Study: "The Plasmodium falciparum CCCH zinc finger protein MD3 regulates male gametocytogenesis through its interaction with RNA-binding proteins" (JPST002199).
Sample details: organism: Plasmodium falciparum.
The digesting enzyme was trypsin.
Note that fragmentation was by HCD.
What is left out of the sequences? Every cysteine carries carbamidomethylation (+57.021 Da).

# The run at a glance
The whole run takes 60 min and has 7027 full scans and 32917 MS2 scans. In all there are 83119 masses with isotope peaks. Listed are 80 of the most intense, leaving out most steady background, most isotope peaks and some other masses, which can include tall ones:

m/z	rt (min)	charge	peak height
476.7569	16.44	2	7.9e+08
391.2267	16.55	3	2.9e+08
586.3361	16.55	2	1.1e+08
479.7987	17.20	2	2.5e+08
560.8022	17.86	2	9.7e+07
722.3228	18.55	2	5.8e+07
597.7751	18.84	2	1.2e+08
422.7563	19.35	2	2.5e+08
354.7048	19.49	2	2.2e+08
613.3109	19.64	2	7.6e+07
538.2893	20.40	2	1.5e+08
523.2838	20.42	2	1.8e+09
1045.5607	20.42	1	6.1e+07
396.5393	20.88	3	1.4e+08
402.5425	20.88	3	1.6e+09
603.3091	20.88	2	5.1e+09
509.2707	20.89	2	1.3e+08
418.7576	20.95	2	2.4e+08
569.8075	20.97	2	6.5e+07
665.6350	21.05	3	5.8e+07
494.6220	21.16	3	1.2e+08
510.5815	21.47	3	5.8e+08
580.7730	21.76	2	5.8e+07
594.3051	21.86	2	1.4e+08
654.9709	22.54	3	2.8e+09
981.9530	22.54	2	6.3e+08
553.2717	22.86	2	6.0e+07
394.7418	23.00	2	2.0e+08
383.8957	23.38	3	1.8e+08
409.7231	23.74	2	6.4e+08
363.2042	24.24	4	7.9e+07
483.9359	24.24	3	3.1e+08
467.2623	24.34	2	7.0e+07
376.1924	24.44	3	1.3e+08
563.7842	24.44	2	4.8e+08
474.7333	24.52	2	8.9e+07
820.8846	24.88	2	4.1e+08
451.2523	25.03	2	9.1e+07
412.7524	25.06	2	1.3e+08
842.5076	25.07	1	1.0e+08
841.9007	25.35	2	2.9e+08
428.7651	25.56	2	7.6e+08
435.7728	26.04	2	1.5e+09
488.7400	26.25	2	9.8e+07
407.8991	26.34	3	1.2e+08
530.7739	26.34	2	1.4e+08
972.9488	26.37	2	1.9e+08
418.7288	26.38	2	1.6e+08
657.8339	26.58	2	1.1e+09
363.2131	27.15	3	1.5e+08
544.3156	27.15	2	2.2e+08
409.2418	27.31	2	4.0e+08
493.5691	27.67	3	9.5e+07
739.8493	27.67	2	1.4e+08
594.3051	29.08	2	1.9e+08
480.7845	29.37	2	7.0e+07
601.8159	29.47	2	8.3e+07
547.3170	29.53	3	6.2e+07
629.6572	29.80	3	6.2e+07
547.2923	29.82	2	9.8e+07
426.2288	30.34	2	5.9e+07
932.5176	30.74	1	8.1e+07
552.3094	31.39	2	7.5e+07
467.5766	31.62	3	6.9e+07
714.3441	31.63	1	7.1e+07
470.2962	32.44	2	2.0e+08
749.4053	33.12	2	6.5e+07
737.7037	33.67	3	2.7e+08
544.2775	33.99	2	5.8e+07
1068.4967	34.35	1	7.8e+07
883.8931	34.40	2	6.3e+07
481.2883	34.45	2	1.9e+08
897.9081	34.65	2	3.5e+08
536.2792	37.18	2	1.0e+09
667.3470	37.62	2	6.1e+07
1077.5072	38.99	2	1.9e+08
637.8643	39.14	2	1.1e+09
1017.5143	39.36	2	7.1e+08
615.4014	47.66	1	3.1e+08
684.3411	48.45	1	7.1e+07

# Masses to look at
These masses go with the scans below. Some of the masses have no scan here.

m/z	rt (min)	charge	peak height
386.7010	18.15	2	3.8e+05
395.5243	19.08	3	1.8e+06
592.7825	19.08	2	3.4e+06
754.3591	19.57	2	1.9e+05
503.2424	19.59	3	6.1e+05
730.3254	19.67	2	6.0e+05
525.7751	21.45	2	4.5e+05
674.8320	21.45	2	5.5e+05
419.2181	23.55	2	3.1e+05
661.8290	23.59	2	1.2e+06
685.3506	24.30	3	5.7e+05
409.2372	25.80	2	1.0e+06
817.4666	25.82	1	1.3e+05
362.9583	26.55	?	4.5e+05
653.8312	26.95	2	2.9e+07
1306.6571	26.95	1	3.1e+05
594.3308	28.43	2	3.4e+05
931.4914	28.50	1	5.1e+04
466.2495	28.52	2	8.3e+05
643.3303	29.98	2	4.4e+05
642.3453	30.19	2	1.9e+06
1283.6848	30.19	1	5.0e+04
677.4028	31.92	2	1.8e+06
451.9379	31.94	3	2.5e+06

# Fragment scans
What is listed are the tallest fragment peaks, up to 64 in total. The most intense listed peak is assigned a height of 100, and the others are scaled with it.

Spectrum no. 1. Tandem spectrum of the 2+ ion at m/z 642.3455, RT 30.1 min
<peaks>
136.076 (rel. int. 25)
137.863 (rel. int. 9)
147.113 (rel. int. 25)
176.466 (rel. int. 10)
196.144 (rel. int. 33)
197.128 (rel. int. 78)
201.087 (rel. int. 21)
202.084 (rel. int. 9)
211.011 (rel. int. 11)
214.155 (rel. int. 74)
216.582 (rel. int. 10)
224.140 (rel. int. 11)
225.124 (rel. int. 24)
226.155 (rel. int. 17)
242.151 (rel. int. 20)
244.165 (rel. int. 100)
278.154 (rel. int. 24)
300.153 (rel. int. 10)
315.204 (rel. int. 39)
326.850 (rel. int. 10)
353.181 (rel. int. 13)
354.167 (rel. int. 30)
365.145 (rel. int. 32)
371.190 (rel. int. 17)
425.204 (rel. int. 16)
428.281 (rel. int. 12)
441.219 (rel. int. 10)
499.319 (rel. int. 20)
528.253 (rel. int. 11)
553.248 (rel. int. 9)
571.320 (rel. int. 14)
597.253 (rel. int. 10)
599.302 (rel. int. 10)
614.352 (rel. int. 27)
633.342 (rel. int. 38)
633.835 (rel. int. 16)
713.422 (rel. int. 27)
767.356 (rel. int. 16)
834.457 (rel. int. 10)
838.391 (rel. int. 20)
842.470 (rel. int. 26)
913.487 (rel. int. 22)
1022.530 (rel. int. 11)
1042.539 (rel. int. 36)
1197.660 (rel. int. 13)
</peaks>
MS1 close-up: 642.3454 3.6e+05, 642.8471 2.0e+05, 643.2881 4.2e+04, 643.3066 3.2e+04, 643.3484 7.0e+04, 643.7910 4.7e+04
Peak assignments: 147.113 is y1, 201.087 is int EA, 214.155 is a2, 224.140 is b2-H2O, 225.124 is b2-NH3, 226.155 is y2-H2O, 242.151 is b2, 244.165 is y2, 300.153 is int AEV, 315.204 is y3, 353.181 is b3-H2O, 354.167 is b3-NH3, 371.190 is b3, 425.204 is b4-NH3, 428.281 is y4, 499.319 is y5, 614.352 is y6, 633.342 is precursor-H2O^2+, 633.835 is precursor-NH3^2+, 713.422 is y7, 767.356 is b7-H2O, 838.391 is b8-H2O, 842.470 is y8, 913.487 is y9, 1022.530 is b10-H2O, 1042.539 is y10
Peptide call: QIEAEVDALAPK (confidence 99%)

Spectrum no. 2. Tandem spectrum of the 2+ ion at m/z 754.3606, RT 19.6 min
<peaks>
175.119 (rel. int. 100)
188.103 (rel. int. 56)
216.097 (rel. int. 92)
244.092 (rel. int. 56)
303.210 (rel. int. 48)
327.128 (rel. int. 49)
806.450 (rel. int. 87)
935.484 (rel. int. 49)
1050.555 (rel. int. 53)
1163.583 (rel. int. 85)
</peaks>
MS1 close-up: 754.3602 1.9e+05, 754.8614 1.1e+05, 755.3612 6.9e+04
Peak assignments: 175.119 is y1, 188.103 is a2, 216.097 is b2, 244.092 is int EN, 303.210 is y2, 327.128 is b3-H2O, 806.450 is y6, 935.484 is y7, 1163.583 is y9
Peptide call: NTENNEFENIKR (confidence 99%)

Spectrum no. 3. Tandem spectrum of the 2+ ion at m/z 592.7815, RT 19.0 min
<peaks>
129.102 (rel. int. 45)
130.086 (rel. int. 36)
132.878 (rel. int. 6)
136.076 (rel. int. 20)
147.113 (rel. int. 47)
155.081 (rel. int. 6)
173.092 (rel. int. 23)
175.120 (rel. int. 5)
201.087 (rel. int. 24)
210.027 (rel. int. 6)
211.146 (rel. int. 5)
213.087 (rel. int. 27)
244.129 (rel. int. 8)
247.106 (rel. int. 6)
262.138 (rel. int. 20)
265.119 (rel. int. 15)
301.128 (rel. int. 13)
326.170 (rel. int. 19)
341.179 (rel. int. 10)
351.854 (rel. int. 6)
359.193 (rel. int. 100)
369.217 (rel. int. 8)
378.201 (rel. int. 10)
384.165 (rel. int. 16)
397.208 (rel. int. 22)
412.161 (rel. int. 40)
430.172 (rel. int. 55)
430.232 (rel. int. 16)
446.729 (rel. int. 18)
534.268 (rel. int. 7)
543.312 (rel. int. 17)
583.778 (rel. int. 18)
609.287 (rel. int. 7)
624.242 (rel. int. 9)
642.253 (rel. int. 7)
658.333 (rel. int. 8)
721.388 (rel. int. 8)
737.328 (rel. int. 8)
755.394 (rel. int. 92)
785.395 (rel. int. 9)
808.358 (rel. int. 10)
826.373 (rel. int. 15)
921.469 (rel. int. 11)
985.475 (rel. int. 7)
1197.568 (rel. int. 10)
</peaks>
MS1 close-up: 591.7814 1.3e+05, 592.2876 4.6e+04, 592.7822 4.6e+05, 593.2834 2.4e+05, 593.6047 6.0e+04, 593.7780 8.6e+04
Peak assignments: 129.102 is y1-H2O, 130.086 is y1-NH3, 136.076 is Imm-Y, 147.113 is y1, 213.087 is int PD, 244.129 is y2-H2O, 262.138 is y2, 265.119 is a2, 301.128 is int YH, 326.170 is int PDI, 341.179 is y3-H2O, 359.193 is y3, 378.201 is y7^2+, 397.208 is int PDIA, 412.161 is b3-H2O, 430.172 is b3, 430.232 is y4, 446.729 is y8^2+, 543.312 is y5, 583.778 is precursor-H2O^2+, 609.287 is int PDIAPD, 624.242 is b5-H2O, 642.253 is b5, 658.333 is y6, 737.328 is b6-H2O, 755.394 is y7, 808.358 is b7-H2O, 826.373 is b7
Peptide call: EYHPDIAPDK (confidence 99%)

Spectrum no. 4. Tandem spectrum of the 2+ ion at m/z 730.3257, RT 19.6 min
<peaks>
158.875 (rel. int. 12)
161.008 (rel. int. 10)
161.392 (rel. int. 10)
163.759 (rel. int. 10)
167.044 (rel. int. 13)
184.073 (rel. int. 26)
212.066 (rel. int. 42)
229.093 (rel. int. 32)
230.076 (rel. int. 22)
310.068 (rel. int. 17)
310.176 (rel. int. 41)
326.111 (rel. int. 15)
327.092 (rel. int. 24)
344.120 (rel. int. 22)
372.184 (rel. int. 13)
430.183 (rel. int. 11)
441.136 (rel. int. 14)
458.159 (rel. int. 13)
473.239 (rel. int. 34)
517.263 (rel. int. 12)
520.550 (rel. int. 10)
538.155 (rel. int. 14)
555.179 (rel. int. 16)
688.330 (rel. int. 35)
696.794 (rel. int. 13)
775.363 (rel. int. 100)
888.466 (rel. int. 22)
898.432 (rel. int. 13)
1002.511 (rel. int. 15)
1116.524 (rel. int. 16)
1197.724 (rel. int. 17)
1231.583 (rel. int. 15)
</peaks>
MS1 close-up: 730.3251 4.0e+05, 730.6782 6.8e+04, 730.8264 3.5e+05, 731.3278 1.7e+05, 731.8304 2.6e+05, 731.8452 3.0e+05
Peak assignments: 212.066 is b2-NH3, 229.093 is b2, 230.076 is int ND, 310.176 is y2, 326.111 is b3-H2O, 327.092 is b3-NH3, 344.120 is b3, 441.136 is b4-NH3, 458.159 is b4, 473.239 is y3, 555.179 is b5-NH3, 688.330 is y5, 775.363 is y6, 1116.524 is y9
Peptide call: NNDNNISSQYYK (confidence 99%)

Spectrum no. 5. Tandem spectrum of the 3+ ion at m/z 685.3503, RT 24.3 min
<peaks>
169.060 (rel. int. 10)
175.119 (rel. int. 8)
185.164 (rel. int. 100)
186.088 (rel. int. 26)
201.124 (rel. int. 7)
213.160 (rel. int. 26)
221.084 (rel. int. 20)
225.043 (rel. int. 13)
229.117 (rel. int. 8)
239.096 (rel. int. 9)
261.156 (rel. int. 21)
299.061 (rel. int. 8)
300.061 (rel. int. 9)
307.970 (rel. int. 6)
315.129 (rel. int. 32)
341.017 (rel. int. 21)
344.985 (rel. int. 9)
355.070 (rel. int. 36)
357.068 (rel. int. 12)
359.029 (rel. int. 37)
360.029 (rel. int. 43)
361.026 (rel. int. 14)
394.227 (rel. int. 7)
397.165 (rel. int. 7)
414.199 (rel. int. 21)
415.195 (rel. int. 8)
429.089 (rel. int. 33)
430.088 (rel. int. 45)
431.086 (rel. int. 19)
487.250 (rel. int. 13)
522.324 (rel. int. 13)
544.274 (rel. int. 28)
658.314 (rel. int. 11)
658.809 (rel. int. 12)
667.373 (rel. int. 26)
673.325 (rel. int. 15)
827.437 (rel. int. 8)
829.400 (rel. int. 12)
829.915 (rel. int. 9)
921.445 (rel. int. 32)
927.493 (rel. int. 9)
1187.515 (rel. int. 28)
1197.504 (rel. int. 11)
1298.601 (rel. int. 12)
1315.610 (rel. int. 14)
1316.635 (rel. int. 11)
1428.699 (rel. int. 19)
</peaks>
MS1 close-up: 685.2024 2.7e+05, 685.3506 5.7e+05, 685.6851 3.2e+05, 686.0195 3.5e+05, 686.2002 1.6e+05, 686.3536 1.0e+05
Peak assignments: 185.164 is a2, 213.160 is b2, 261.156 is y2, 315.129 is int GQE, 414.199 is int GQEV, 487.250 is y4, 544.274 is y5, 658.314 is y12^2+, 673.325 is y6, 921.445 is y17^2+, 1187.515 is y11, 1298.601 is y12-NH3, 1315.610 is y12, 1428.699 is y13
Peptide call: VIGQEVIKGDVNEEGPENK (confidence 90%)

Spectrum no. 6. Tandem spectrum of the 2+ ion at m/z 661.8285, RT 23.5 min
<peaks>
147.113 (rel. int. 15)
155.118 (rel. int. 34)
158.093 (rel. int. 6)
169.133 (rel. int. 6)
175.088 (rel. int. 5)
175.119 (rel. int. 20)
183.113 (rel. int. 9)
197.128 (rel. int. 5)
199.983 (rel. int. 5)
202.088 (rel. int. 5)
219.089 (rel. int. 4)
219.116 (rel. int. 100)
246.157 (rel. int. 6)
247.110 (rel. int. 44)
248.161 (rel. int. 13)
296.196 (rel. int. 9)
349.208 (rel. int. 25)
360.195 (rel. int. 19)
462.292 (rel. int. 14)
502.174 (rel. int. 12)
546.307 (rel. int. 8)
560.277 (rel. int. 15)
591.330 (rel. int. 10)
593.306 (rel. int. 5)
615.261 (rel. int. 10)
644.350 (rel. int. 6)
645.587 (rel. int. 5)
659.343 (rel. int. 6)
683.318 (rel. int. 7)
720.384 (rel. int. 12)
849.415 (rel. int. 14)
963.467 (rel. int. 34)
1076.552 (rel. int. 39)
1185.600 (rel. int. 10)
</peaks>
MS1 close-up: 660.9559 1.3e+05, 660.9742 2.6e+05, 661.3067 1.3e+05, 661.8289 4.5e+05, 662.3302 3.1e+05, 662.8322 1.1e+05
Peak assignments: 147.113 is y1, 183.113 is b2-CH4SO, 219.116 is a2, 247.110 is b2, 248.161 is y2, 296.196 is b3-CH4SO, 349.208 is y3, 360.195 is b3, 462.292 is y4, 502.174 is int NEEE, 591.330 is y5, 720.384 is y6, 849.415 is y7, 963.467 is y8, 1076.552 is y9
Peptide call: M(ox)VLNEEEITTK (confidence 99%)

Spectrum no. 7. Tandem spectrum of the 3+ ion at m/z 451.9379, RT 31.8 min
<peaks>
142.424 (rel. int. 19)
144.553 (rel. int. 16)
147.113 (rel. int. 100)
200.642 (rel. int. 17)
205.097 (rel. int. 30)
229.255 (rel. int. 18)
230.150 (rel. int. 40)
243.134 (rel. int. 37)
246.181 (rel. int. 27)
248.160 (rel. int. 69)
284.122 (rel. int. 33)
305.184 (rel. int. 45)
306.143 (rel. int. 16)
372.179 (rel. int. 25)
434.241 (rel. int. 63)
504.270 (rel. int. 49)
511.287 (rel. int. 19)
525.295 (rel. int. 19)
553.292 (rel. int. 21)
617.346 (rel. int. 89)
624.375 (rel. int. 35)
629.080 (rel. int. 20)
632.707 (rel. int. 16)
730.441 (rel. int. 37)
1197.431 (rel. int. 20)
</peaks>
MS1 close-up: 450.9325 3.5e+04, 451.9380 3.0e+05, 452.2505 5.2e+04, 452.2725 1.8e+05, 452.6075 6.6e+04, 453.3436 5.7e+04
Peak assignments: 147.113 is y1, 243.134 is int EI, 246.181 is y2, 284.122 is int GPE, 372.179 is int IEE, 504.270 is y4, 511.287 is b5, 617.346 is y5, 624.375 is b6, 730.441 is y6
Peptide call: VKGPEIIIEEVK (confidence 99%)

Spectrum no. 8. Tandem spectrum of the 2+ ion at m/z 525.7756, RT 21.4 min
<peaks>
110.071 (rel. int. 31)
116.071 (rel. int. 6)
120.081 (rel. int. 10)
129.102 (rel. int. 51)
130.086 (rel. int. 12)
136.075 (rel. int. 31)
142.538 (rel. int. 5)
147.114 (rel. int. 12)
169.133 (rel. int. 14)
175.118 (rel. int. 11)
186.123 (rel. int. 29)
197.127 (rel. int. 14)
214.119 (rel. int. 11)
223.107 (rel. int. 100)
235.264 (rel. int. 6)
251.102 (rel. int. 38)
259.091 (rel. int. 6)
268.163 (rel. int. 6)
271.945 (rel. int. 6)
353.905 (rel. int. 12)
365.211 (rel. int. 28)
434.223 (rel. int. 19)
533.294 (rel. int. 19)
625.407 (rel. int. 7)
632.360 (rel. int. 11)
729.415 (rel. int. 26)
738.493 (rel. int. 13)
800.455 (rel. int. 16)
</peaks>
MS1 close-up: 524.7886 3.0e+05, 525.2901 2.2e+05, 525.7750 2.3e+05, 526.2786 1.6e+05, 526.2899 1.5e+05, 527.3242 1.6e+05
Peak assignments: 129.102 is y1-H2O, 130.086 is y1-NH3, 136.075 is Imm-Y, 147.114 is y1, 169.133 is int PV-CO, 197.127 is int PV, 223.107 is a2, 251.102 is b2, 365.211 is y7^2+, 434.223 is y4, 533.294 is y5, 632.360 is y6, 729.415 is y7, 800.455 is y8
Peptide call: SYAPVVSAEK (confidence 99%)

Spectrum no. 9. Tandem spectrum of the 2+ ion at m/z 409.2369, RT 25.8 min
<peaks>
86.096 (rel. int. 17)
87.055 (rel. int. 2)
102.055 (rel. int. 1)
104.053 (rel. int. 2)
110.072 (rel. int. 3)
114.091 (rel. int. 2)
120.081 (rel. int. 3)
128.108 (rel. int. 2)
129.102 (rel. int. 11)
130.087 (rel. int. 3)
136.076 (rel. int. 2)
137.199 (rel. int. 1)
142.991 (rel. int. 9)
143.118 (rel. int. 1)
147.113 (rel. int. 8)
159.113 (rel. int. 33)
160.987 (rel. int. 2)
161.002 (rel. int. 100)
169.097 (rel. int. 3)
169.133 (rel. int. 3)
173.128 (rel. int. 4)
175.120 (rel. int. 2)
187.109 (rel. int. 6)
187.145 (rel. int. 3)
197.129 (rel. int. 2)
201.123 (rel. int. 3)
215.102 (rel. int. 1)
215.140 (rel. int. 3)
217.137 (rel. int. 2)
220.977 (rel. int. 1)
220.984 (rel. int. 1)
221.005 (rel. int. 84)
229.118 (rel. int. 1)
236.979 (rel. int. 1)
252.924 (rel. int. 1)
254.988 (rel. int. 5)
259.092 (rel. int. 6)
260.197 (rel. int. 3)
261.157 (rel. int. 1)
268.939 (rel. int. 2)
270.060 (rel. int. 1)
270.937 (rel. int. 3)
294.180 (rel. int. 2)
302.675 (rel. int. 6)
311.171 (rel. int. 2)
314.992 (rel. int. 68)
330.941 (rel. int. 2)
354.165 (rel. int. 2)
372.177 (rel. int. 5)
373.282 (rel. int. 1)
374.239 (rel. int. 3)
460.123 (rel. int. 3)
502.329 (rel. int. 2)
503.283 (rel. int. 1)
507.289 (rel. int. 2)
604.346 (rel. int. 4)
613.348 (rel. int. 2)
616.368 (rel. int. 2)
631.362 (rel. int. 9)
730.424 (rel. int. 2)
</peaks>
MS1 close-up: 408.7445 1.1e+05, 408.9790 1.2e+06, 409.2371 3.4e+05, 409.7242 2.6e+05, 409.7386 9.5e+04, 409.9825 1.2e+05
Peak assignments: 86.096 is Imm-L/I, 102.055 is Imm-E, 129.102 is y1-H2O, 130.087 is y1-NH3, 147.113 is y1, 159.113 is a2, 169.097 is b2-H2O, 187.109 is b2, 260.197 is y2, 373.282 is y3, 502.329 is y4, 613.348 is y5-H2O, 631.362 is y5, 730.424 is y6
Peptide call: SVEELIK (confidence 95%)

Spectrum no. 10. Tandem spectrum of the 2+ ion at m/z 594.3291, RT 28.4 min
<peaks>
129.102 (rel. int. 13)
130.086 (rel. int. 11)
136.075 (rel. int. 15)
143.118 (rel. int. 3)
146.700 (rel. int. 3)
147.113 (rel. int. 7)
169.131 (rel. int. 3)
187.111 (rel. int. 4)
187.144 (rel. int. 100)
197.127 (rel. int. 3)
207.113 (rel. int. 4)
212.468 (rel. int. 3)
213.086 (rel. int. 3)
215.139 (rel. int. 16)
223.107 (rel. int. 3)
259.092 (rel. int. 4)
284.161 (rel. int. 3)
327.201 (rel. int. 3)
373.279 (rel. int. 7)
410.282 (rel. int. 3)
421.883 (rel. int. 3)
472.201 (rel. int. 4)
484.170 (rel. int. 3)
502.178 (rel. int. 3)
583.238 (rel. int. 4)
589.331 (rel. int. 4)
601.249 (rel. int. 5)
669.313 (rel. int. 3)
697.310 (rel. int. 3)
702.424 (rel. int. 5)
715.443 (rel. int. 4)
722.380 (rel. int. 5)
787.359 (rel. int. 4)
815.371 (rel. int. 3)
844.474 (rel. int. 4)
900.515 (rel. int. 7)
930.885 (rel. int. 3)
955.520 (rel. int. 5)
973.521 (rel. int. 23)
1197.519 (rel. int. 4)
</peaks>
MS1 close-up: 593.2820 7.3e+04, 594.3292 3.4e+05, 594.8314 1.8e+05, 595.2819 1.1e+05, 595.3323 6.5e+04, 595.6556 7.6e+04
Peak assignments: 129.102 is y1-H2O, 130.086 is y1-NH3, 147.113 is y1, 187.144 is a2, 197.127 is b2-H2O, 215.139 is b2, 259.092 is int EE, 327.201 is int NVL, 373.279 is y3, 472.201 is int EENV, 502.178 is int EEEN, 715.443 is y6, 815.371 is b7, 844.474 is y7, 955.520 is y8-H2O, 973.521 is y8
Peptide call: TIEEENVLIK (confidence 99%)

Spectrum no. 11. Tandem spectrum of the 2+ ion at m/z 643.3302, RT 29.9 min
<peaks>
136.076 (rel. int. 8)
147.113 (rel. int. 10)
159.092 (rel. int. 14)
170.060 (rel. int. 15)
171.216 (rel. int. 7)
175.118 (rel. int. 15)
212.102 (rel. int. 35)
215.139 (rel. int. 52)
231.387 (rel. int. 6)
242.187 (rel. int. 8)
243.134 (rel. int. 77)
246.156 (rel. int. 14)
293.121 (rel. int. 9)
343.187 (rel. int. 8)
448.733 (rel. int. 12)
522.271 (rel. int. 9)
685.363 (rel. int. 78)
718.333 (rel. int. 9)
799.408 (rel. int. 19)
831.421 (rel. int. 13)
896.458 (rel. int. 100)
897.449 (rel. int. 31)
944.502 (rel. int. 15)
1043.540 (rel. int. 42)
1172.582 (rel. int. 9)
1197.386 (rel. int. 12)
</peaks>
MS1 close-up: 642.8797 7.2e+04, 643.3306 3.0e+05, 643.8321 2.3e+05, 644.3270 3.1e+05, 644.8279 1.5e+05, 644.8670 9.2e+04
Peak assignments: 175.118 is y1, 212.102 is int PN, 215.139 is a2, 243.134 is b2, 246.156 is y2, 343.187 is y6^2+, 448.733 is y8^2+, 522.271 is y9^2+, 685.363 is y6, 799.408 is y7, 896.458 is y8, 1043.540 is y9, 1172.582 is y10
Peptide call: IEFPNPNVEAR (confidence 99%)

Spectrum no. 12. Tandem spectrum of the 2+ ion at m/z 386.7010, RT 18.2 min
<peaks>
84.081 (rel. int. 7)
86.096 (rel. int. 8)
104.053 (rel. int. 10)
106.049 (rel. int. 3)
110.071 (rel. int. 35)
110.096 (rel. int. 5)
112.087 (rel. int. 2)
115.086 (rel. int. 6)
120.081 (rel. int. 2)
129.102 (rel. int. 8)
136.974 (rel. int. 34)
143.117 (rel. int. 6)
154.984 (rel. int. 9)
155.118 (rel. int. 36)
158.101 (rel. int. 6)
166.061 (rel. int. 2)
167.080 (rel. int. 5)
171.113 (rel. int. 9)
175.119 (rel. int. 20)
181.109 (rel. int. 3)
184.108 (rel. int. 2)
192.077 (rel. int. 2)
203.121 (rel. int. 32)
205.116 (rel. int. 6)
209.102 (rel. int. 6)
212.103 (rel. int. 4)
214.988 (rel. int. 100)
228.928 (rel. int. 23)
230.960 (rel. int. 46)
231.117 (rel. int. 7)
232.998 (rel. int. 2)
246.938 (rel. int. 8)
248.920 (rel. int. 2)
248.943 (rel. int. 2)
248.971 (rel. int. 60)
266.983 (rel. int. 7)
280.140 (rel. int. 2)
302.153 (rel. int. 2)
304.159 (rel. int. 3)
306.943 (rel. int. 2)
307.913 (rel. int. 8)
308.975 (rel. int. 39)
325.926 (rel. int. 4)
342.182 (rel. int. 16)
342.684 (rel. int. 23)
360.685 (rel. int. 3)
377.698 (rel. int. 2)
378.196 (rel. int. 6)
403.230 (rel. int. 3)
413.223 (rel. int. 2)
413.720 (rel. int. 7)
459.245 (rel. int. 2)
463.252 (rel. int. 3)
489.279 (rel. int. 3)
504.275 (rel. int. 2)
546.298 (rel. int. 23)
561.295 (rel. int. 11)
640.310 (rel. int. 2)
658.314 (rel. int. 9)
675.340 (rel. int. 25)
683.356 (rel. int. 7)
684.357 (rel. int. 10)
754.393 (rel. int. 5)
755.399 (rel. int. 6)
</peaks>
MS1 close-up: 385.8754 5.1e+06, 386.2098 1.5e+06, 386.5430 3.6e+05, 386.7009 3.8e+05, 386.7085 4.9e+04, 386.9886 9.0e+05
Peak assignments: 112.087 is Imm-R-NH3, 175.119 is y1, 184.108 is a2, 212.103 is b2, 304.159 is y2, 377.698 is precursor-H2O^2+, 403.230 is y3, 504.275 is y4, 561.295 is y5, 658.314 is y6-NH3, 675.340 is y6
Peptide call: PNGTVER (confidence 90%)

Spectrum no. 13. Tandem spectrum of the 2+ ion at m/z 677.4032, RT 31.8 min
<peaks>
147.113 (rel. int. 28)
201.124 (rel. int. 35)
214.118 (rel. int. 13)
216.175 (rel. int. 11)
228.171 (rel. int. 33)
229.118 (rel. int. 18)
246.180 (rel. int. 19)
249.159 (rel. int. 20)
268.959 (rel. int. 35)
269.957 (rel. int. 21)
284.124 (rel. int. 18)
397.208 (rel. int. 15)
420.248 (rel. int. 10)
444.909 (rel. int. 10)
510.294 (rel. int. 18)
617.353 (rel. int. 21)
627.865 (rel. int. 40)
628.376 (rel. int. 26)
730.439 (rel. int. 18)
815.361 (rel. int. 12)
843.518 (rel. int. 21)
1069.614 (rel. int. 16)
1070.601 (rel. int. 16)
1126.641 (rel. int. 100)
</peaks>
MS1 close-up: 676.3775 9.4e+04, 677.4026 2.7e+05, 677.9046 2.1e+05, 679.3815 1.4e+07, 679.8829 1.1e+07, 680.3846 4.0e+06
The same neutral mass as scan 7, at another charge and at about the same time. Recurring here: that scan's y1, y2, y5 and y6.
Peak assignments: 147.113 is y1, 201.124 is int EV-CO, 228.171 is b2, 229.118 is int EV, 246.180 is y2, 284.124 is int GPE, 397.208 is int GPEI, 617.353 is y5, 627.865 is y11^2+, 730.439 is y6, 843.518 is y7, 1069.614 is y9, 1126.641 is y10
Peptide call: VKGPEIIIEEVK (confidence 99%)

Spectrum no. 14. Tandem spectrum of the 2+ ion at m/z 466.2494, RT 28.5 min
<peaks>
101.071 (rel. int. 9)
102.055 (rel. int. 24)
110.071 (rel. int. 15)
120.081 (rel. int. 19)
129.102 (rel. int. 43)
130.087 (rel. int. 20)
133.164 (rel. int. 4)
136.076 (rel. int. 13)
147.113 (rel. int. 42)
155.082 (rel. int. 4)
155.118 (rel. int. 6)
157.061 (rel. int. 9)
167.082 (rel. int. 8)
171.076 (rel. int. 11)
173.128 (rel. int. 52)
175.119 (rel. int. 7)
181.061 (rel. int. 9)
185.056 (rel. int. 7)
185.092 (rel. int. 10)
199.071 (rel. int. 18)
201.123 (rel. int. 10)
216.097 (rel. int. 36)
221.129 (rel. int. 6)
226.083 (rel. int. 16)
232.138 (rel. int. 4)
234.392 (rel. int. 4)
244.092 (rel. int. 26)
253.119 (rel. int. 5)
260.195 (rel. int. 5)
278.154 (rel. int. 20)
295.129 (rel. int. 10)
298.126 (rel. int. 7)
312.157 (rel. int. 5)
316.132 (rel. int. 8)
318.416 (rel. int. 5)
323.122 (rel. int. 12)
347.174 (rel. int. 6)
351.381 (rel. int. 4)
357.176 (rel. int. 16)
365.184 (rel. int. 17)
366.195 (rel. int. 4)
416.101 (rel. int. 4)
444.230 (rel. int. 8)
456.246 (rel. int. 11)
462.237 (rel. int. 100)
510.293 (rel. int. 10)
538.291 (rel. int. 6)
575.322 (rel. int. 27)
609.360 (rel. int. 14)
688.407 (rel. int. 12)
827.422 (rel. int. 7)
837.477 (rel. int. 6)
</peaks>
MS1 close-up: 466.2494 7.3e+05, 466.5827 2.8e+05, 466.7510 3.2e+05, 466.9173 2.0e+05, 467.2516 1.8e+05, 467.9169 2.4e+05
Peak assignments: 102.055 is Imm-E, 129.102 is y1-H2O, 130.087 is y1-NH3, 147.113 is y1, 167.082 is int PS-H2O, 185.092 is int PS, 216.097 is a2, 226.083 is b2-H2O, 244.092 is b2, 278.154 is y2, 316.132 is int PSM, 347.174 is y3-H2O, 357.176 is b3, 365.184 is y3, 444.230 is y4-H2O, 462.237 is y4, 575.322 is y5, 688.407 is y6
Peptide call: NELLPSMK (confidence 99%)

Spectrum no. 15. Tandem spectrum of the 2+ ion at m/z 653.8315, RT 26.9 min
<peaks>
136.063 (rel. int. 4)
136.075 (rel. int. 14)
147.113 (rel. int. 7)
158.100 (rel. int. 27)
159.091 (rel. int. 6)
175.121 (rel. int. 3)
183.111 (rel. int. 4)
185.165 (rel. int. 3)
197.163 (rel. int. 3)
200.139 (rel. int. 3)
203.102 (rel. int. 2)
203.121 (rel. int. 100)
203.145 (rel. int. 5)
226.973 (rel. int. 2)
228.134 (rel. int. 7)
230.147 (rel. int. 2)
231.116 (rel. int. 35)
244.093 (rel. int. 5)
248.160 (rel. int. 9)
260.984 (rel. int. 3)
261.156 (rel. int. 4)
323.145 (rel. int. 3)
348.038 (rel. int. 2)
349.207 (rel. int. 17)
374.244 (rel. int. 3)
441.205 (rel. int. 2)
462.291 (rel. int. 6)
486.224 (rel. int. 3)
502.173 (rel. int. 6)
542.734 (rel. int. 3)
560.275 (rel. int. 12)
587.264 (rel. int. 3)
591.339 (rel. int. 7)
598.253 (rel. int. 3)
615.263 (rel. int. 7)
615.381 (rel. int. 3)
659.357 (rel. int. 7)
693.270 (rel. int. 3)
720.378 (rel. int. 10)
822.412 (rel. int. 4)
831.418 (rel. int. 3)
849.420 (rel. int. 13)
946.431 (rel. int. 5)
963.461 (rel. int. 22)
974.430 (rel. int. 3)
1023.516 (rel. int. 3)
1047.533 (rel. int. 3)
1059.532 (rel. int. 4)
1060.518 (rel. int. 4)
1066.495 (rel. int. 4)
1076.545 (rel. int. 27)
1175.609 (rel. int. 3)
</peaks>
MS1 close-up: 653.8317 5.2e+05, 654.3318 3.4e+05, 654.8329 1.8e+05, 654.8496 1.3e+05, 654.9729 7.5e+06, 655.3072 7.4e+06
Relative to scan 6, this peptide measures about 15.99 Da lighter. The peaks in common include scan 6's y2, y3, y4, y5, y6, y7, y8 and y9. Shifted by that mass: that scan's b2 to 231.116.
Peak assignments: 147.113 is y1, 200.139 is int LN-CO, 203.102 is int TT, 203.121 is a2, 228.134 is int LN, 230.147 is y2-H2O, 231.116 is b2, 244.093 is int NE, 248.160 is y2, 349.207 is y3, 462.291 is y4, 591.339 is y5, 720.378 is y6, 849.420 is y7, 946.431 is y8-NH3, 963.461 is y8, 1076.545 is y9, 1175.609 is y10
Peptide call: MVLNEEEITTK (confidence 99%)

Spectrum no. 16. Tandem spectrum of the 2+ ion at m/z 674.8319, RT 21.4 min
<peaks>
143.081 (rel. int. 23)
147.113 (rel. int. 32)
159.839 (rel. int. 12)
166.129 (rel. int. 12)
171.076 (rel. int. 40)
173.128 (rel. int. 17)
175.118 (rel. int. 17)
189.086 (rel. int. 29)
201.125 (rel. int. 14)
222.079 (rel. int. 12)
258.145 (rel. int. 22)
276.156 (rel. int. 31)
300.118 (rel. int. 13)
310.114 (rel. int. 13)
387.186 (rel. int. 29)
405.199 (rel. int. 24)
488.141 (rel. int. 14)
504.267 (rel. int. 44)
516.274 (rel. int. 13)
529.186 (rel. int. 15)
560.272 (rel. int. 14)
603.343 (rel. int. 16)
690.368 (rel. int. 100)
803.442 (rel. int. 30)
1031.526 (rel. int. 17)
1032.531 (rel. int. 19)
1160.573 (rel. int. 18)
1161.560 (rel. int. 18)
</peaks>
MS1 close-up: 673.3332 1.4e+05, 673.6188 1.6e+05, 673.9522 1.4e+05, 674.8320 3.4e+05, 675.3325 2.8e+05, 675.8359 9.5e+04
Peak assignments: 147.113 is y1, 171.076 is b2-H2O, 173.128 is int IS-CO, 189.086 is b2, 201.125 is int IS, 258.145 is y2-H2O, 276.156 is y2, 300.118 is b3-H2O, 387.186 is y3-H2O, 405.199 is y3, 504.267 is y4, 516.274 is y9^2+, 529.186 is b5-NH3, 603.343 is y5, 690.368 is y6, 803.442 is y7, 1031.526 is y9, 1032.531 is y9 M+1, 1160.573 is y10
Peptide call: STENNISVVEEK (confidence 99%)

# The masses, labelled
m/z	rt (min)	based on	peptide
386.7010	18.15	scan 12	PNGTVER
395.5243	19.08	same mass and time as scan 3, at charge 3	EYHPDIAPDK
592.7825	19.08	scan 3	EYHPDIAPDK
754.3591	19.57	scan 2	NTENNEFENIKR
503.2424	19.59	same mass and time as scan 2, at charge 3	NTENNEFENIKR
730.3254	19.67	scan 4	NNDNNISSQYYK
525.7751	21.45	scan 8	SYAPVVSAEK
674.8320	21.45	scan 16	STENNISVVEEK
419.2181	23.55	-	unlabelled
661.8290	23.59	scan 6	M(ox)VLNEEEITTK
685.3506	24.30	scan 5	VIGQEVIKGDVNEEGPENK
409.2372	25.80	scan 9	SVEELIK
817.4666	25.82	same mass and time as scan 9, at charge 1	SVEELIK
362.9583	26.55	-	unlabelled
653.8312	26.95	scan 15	MVLNEEEITTK
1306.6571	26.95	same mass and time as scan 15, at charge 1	MVLNEEEITTK
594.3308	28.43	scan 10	TIEEENVLIK
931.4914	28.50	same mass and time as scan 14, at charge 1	NELLPSMK
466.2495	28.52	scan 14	NELLPSMK
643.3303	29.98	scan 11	IEFPNPNVEAR
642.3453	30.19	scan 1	QIEAEVDALAPK
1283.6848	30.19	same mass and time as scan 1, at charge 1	QIEAEVDALAPK
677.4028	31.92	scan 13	VKGPEIIIEEVK
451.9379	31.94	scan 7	VKGPEIIIEEVK